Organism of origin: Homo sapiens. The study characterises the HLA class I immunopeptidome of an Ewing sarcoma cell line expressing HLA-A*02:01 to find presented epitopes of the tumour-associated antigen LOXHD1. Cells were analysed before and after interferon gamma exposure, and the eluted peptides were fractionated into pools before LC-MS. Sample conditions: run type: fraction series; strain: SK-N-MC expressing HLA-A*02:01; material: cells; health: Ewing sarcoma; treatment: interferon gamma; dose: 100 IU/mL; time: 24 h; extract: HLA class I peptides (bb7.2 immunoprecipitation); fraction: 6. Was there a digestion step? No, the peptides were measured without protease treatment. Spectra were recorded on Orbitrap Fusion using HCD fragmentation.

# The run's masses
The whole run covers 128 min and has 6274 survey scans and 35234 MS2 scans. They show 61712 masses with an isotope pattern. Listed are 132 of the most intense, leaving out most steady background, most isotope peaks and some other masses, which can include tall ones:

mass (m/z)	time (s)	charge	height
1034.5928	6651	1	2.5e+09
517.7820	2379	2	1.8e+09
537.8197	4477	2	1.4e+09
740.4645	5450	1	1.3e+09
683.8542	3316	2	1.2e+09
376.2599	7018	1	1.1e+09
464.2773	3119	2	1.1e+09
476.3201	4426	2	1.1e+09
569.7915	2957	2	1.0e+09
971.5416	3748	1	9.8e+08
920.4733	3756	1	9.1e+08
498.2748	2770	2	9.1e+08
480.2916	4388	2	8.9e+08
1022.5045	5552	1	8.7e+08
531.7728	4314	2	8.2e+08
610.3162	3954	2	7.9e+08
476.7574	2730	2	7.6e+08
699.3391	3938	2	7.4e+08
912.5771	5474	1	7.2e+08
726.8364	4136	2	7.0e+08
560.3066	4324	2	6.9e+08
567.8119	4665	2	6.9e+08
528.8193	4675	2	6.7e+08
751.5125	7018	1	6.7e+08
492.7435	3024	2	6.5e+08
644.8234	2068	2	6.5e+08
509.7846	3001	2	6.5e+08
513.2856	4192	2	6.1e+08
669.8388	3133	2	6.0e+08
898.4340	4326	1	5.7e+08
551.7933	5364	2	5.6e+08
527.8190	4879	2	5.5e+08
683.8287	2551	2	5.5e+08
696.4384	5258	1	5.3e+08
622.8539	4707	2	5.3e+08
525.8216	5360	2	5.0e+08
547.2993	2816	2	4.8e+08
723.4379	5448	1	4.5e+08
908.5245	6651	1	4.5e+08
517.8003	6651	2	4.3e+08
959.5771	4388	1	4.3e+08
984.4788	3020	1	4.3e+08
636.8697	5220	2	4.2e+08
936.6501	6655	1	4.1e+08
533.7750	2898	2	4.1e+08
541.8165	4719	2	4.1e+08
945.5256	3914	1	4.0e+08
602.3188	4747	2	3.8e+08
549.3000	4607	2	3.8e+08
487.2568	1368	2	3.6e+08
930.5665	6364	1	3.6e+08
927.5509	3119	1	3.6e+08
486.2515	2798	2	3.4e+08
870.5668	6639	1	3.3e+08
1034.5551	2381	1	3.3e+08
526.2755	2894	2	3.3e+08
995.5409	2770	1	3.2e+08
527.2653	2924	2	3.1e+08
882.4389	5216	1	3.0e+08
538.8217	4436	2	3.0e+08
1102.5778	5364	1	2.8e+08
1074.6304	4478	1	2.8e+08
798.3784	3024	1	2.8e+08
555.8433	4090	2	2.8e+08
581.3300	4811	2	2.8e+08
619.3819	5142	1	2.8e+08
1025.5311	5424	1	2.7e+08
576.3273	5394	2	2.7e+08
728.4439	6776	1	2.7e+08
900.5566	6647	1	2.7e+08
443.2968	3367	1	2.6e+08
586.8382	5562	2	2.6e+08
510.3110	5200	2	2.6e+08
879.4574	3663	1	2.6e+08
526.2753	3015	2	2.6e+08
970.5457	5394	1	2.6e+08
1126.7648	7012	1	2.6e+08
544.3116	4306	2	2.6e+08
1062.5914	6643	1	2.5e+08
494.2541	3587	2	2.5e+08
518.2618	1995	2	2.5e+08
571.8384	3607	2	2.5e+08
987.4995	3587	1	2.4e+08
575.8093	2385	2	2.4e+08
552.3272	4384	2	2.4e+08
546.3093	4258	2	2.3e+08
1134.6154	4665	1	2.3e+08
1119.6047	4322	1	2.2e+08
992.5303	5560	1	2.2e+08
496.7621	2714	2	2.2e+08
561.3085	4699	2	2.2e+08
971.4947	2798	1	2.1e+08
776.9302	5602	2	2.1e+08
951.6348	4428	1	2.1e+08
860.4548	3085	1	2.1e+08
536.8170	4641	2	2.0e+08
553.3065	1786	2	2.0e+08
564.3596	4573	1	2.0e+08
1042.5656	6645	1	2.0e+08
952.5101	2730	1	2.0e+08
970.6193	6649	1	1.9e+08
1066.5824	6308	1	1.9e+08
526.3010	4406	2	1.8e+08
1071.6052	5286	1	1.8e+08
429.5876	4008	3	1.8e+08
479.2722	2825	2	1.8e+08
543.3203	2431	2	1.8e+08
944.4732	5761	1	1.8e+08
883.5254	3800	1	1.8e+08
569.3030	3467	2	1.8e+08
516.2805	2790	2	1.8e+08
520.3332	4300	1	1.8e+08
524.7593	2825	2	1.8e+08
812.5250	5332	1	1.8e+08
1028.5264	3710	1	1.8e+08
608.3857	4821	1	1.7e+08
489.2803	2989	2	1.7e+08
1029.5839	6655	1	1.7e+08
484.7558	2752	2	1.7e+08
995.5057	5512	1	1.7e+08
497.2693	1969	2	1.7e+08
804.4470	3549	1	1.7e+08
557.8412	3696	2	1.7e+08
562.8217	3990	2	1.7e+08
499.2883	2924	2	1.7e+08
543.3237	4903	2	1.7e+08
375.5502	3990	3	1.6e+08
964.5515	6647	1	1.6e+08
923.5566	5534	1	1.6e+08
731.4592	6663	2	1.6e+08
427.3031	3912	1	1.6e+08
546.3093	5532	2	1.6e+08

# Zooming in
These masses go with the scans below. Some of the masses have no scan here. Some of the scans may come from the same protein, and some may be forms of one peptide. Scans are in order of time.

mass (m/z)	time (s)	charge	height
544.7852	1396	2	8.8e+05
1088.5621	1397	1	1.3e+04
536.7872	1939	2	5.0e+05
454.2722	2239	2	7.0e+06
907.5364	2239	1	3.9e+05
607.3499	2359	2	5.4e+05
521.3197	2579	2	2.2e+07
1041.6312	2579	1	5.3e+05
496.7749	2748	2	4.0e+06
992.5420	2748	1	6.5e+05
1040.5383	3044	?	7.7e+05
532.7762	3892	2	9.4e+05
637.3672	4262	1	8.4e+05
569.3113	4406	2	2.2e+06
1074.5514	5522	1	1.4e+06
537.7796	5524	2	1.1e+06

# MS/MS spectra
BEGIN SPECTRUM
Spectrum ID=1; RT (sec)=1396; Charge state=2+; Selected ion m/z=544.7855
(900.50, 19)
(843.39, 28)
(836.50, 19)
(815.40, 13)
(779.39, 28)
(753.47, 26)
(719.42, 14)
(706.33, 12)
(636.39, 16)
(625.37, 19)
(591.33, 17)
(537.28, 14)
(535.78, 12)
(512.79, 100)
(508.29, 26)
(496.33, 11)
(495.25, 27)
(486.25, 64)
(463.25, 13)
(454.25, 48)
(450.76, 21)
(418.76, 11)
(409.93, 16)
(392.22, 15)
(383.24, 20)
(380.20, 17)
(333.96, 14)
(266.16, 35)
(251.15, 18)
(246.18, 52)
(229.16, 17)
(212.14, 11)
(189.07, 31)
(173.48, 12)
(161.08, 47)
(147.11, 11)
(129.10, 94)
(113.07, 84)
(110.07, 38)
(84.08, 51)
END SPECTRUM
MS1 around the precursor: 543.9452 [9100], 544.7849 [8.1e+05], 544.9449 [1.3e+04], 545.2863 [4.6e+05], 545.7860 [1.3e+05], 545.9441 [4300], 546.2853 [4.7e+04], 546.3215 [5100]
Explained peaks: 84.08 immonium K-NH3 | 110.07 immonium H | 161.08 a2 | 189.07 b2 | 229.16 y2-NH3 | 246.18 y2 | 380.20 ELH internal | 383.24 y3 | 418.76 y7-CH4SO++ | 450.76 y7++ | 486.25 b8++ | 496.33 y4 | 508.29 KELH internal | 512.79 precursor-CH4SO++ | 535.78 precursor-H2O++ | 625.37 y5 | 706.33 b6 | 753.47 y6 | 779.39 b7-CH4SO | 815.40 a7 | 836.50 y7-CH4SO | 843.39 b7 | 900.50 y7
Hits:
#1 GMM[Oxidation]KELHKV (firm)

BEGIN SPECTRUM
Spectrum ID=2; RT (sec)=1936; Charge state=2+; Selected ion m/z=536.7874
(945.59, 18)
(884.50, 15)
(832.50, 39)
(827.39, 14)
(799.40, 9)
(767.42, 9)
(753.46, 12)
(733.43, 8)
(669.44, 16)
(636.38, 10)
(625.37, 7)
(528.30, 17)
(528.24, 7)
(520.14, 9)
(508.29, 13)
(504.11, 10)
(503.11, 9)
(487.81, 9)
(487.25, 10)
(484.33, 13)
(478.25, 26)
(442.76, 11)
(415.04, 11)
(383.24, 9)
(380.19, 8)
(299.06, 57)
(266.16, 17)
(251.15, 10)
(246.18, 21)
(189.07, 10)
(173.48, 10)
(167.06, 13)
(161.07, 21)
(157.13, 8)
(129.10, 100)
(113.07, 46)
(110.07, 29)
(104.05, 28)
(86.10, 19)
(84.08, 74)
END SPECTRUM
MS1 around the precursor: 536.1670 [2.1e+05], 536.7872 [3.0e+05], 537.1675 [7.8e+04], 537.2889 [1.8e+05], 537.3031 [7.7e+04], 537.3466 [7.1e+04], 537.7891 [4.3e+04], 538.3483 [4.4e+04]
Relative to scan 1, the neutral mass is about 16.00 Da lighter. The peaks in common include scan 1's b2, y2, y3, y5 and y6. Moved by the same mass, divided by the ion's charge: that scan's b7 to 827.39, b8++ to 478.25, y7 to 884.50, y7++ to 442.76.
Explained peaks: 84.08 immonium K-NH3 | 86.10 immonium L/I | 104.05 immonium M | 110.07 immonium H | 161.07 a2 | 189.07 b2 | 246.18 y2 | 380.19 ELH internal | 383.24 y3 | 442.76 y7++ | 478.25 b8++ | 508.29 KELH internal | 625.37 y5 | 753.46 y6 | 799.40 a7 | 827.39 b7 | 884.50 y7
Hits:
#1 GMMKELHKV (firm)
Further peaks fit a co-eluting peptide: KLYGKPIRV, charge 2, m/z 537.35; its peaks: 484.33 y4 | 669.44 y6 | 832.50 y7 | 945.59 y8

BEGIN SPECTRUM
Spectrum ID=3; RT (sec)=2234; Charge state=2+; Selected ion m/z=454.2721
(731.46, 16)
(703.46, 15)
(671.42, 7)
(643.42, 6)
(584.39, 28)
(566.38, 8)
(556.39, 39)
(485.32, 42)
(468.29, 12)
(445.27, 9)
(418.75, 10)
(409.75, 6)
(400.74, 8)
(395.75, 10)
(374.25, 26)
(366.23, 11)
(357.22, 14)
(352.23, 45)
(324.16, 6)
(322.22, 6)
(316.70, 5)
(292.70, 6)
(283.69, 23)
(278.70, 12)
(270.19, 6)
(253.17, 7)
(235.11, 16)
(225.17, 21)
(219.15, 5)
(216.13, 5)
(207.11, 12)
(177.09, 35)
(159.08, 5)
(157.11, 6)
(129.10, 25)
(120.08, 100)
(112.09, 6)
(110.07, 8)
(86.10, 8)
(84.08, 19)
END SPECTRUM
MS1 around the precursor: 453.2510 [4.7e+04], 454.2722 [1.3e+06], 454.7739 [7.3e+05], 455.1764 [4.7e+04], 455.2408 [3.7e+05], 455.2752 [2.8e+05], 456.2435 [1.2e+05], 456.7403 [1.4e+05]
Explained peaks: 84.08 immonium K-NH3 | 86.10 immonium L/I | 112.09 immonium R-NH3 | 120.08 immonium F | 159.08 y2-H2O | 177.09 y2 | 207.11 FS-CO internal | 216.13 SK internal | 235.11 FS internal | 253.17 b2-NH3 | 270.19 b2 | 283.69 b5-H2O++ | 292.70 b5++ | 324.16 y3 | 357.22 b3 | 366.23 b6++ | 400.74 b7-H2O++ | 409.75 b7++ | 445.27 precursor-H2O++ | 468.29 b4-NH3 | 485.32 b4 | 556.39 a5 | 566.38 b5-H2O | 584.39 b5 | 703.46 a6 | 731.46 b6
Hits:
#1 RLSKVFSA (firm)

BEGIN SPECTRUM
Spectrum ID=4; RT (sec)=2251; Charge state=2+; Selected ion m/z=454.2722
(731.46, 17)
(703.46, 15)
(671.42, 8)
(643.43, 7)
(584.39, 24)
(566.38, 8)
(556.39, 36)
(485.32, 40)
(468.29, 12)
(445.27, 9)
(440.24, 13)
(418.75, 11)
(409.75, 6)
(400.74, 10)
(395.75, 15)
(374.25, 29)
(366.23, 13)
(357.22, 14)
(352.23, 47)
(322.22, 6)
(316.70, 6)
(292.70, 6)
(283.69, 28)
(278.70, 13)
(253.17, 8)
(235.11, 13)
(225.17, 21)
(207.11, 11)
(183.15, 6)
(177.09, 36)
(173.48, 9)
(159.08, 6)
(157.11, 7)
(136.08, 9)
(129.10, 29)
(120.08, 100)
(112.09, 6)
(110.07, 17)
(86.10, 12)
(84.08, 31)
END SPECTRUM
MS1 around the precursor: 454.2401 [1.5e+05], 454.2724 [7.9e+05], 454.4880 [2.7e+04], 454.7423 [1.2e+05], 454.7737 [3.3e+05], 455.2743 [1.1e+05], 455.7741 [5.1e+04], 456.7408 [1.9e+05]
The same precursor as scan 3 and at about the same time. Shared peaks include scan 3's b3, b4, b5, b5++, b6, b6++, b7++ and y2.
Explained peaks: 84.08 immonium K-NH3 | 86.10 immonium L/I | 112.09 immonium R-NH3 | 120.08 immonium F | 159.08 y2-H2O | 177.09 y2 | 207.11 FS-CO internal | 235.11 FS internal | 253.17 b2-NH3 | 283.69 b5-H2O++ | 292.70 b5++ | 357.22 b3 | 366.23 b6++ | 400.74 b7-H2O++ | 409.75 b7++ | 445.27 precursor-H2O++ | 468.29 b4-NH3 | 485.32 b4 | 556.39 a5 | 566.38 b5-H2O | 584.39 b5 | 703.46 a6 | 731.46 b6
Hits:
#1 RLSKVFSA (firm)

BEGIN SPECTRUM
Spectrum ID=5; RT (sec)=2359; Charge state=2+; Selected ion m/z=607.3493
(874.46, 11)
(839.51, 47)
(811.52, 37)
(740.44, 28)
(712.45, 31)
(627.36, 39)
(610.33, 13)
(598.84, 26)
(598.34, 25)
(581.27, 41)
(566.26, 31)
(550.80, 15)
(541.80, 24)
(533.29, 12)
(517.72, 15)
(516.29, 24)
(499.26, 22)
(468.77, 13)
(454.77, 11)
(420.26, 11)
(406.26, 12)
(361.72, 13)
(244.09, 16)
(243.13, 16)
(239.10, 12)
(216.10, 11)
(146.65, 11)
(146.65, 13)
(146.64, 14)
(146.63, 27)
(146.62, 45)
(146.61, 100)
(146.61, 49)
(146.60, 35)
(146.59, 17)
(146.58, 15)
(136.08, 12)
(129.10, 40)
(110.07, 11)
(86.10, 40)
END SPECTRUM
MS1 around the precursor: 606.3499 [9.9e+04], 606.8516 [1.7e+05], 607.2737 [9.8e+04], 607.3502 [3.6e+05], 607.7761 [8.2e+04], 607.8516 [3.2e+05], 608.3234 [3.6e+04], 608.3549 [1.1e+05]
Explained peaks: 86.10 immonium L/I | 243.13 y2-H2O | 361.72 b7-H2O++ | 420.26 b8++ | 468.77 b9-NH3++ | 499.26 b5 | 533.29 b10-NH3++ | 541.80 b10++ | 598.34 precursor-H2O++ | 598.84 precursor-NH3++ | 610.33 b6-NH3 | 627.36 b6 | 712.45 a7 | 740.44 b7 | 811.52 a8 | 839.51 b8
Hits:
#1 RPSTGKIVNEL (firm)

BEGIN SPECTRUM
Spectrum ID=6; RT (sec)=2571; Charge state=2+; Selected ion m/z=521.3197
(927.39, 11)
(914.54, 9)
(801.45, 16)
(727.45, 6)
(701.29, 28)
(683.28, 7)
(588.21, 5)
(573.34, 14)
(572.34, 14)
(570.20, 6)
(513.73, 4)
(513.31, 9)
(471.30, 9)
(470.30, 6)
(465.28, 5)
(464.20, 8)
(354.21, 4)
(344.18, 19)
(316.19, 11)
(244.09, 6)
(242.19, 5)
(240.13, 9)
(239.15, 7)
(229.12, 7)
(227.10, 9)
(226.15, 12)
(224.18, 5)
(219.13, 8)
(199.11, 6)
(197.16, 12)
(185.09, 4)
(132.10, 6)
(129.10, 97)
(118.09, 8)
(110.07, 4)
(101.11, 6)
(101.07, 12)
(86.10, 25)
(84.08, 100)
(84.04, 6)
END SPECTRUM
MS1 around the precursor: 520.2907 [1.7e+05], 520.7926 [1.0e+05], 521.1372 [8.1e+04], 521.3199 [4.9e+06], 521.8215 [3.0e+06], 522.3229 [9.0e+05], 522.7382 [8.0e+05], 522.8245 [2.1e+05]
Explained peaks: 84.04 immonium Q-NH3 | 84.08 immonium K-NH3 | 86.10 immonium L/I | 101.07 immonium Q | 101.11 a1 | 132.10 y1 | 219.13 y2 | 224.18 b2-H2O | 242.19 b2 | 316.19 y3 | 470.30 b4 | 572.34 y5
Hits:
#1 KLLDQKPSL (fair)
#2 KLDIPKQSI (speculative)
More than one sequence is compatible with the scan.

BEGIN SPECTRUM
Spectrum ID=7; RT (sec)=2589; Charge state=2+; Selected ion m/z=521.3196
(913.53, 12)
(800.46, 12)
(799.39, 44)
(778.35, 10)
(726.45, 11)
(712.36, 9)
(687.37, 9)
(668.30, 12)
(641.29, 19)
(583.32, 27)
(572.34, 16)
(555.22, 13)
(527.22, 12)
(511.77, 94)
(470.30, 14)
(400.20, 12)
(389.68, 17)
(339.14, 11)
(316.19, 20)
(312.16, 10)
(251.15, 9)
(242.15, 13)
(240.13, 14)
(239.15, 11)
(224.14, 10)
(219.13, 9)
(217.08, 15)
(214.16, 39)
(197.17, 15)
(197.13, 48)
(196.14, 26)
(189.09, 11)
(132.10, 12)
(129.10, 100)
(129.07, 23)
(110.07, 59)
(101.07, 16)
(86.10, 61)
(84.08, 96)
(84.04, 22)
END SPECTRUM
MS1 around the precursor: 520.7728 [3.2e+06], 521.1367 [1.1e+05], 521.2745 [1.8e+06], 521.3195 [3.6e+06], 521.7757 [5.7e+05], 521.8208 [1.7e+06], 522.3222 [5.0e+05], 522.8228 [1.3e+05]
Explained peaks: 84.04 immonium Q-NH3 | 84.08 immonium K-NH3 | 86.10 immonium L/I | 101.07 immonium Q | 132.10 y1 | 219.13 y2 | 316.19 y3 | 470.30 b4 | 572.34 y5 | 687.37 y6 | 726.45 b6 | 800.46 y7 | 913.53 y8
Hits:
#1 KLLDQKPSL (firm)

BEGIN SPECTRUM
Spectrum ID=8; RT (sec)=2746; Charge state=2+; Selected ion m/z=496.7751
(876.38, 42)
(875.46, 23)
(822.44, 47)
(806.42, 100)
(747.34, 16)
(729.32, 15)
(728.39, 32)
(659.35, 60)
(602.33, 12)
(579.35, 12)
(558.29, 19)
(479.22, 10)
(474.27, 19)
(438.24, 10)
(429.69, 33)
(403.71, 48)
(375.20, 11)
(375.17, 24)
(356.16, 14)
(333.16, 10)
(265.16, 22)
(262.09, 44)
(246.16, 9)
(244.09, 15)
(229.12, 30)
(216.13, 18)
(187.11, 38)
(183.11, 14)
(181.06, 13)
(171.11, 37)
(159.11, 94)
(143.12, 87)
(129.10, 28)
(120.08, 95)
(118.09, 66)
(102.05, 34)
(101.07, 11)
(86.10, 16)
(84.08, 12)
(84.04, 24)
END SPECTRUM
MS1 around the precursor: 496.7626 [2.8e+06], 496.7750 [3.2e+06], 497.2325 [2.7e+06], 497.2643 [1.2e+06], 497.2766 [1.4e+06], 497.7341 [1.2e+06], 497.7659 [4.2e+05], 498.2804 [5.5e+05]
Explained peaks: 84.04 immonium Q-NH3 | 84.08 immonium K-NH3 | 101.07 immonium Q | 118.09 y1 | 120.08 immonium F | 143.12 a2 | 171.11 b2 | 265.16 y2 | 438.24 b8++ | 579.35 y5 | 728.39 b7 | 822.44 y7 | 875.46 b8
Hits:
#1 AVDQSKVFV (firm)
Further peaks fit a co-eluting peptide: SVFGQVERA, charge 2, m/z 496.76; its peaks: 187.11 b2 | 246.16 y2 | 375.20 y3 | 474.27 y4 | 602.33 y5 | 659.35 y6 | 806.42 y7

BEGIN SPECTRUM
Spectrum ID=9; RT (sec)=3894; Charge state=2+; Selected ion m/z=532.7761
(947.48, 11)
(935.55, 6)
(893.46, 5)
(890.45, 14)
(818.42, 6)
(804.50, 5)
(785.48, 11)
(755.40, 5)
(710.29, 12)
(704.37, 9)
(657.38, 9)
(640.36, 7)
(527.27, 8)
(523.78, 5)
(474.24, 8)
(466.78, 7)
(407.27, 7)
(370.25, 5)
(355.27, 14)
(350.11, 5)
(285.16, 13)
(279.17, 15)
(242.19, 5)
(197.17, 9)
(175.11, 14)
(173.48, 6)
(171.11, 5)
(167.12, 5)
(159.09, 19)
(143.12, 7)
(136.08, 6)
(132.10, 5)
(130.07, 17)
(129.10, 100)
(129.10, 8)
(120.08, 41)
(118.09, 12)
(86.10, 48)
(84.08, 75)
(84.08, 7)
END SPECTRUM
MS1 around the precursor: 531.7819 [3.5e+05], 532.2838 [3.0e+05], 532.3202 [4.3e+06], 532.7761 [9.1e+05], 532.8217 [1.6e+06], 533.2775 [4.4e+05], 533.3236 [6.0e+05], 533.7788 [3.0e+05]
Explained peaks: 84.08 immonium K-NH3 | 86.10 immonium L/I | 118.09 y1 | 159.09 immonium W | 175.11 y2 | 242.19 b2 | 279.17 b5++ | 350.11 SDM[Oxidation] internal | 355.27 b3 | 474.24 b8++ | 523.78 precursor-H2O++ | 704.37 b6 | 710.29 y6 | 890.45 b7 | 947.48 b8
Hits:
#1 KIISDM[Oxidation]WGV (firm)
Further peaks fit a co-eluting peptide: KMLGNIKFI, charge 2, m/z 532.32; its peaks: 132.10 y1 | 407.27 y3 | 657.38 b6 | 785.48 b7 | 804.50 y7 | 935.55 y8

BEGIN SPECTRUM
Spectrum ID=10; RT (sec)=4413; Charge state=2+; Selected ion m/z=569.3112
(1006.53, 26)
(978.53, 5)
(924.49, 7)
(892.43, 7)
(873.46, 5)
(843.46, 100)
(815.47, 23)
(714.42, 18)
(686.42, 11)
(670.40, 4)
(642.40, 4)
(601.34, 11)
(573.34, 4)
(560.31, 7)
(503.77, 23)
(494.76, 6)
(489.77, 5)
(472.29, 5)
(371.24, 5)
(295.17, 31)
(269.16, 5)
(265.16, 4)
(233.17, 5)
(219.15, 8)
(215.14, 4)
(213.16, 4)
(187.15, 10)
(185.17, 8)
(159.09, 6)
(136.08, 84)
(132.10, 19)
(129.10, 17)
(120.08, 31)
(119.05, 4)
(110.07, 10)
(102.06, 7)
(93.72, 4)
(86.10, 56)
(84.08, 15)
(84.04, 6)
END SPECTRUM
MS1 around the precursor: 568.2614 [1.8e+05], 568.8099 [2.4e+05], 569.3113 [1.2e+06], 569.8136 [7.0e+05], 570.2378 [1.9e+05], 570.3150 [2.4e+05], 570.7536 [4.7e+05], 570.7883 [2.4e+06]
Explained peaks: 84.04 immonium E-H2O | 86.10 immonium L/I | 102.06 immonium E | 132.10 y1 | 136.08 immonium Y | 187.15 a2 | 215.14 b2 | 295.17 y2 | 371.24 b3 | 494.76 b8-H2O++ | 503.77 b8++ | 560.31 precursor-H2O++ | 573.34 a5 | 601.34 b5 | 686.42 a6 | 714.42 b6 | 815.47 a7 | 843.46 b7 | 978.53 a8 | 1006.53 b8
Hits:
#1 TLRETLEYL (firm)

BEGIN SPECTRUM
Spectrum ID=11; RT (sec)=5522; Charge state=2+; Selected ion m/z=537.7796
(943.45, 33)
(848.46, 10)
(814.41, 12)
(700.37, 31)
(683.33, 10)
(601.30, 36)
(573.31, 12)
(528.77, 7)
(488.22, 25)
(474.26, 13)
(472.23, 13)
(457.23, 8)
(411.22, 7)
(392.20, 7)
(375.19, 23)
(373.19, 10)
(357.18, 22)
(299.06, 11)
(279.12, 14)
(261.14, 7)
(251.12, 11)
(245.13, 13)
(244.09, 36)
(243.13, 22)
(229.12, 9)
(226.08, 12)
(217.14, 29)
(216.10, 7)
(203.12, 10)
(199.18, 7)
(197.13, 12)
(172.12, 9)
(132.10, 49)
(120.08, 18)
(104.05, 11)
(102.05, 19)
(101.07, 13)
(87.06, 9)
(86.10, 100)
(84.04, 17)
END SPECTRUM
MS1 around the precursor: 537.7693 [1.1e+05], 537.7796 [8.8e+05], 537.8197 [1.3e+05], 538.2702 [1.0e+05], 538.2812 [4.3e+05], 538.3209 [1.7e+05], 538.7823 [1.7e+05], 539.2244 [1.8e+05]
Explained peaks: 84.04 immonium E-H2O | 86.10 immonium L/I | 87.06 immonium N | 101.07 immonium Q | 102.05 immonium E | 104.05 immonium M | 132.10 y1 | 216.10 QD-CO internal | 217.14 a2 | 229.12 DI internal | 243.13 y2-H2O | 244.09 QD internal | 245.13 b2 | 261.14 y2 | 357.18 y3-H2O | 373.19 b3 | 375.19 y3 | 457.23 y4-NH3 | 474.26 y4 | 488.22 b4 | 528.77 precursor-H2O++ | 573.31 a5 | 601.30 b5 | 700.37 b6 | 814.41 b7 | 943.45 b8
Hits:
#1 MLQDIVNEI (firm)

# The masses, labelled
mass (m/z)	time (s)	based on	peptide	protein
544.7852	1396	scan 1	GMM[Oxidation]KELHKV	HERC6
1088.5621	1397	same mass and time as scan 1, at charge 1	GMM[Oxidation]KELHKV	HERC6
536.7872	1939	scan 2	GMMKELHKV	HERC6
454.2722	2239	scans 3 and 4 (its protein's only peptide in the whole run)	RLSKVFSA	UTP6 (rests on one peptide)
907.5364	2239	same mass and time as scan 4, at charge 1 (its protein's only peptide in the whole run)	RLSKVFSA	UTP6 (rests on one peptide)
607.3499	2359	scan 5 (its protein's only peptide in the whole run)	RPSTGKIVNEL	UBXN2B (rests on one peptide)
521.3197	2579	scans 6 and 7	KLLDQKPSL	HERC6
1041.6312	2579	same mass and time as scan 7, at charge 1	KLLDQKPSL	HERC6
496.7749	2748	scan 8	AVDQSKVFV	COG7
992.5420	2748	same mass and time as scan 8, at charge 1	AVDQSKVFV	COG7
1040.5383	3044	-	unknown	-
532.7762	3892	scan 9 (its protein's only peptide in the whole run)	KIISDM[Oxidation]WGV	DPY19L1 (rests on one peptide)
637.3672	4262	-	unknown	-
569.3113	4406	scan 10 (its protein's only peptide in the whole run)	TLRETLEYL	PLEKHA4 (rests on one peptide)
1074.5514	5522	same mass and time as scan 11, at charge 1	MLQDIVNEI	ZMYM1
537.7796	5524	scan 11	MLQDIVNEI	ZMYM1

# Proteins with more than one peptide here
- Scans 1, 2 and 7: 2 peptides of Probable E3 ubiquitin-protein ligase HERC6 (HERC6, Q8IVU3). These scans cover residues 564-572 and 786-794 of its 1022 residues. Scan 6 may belong here too.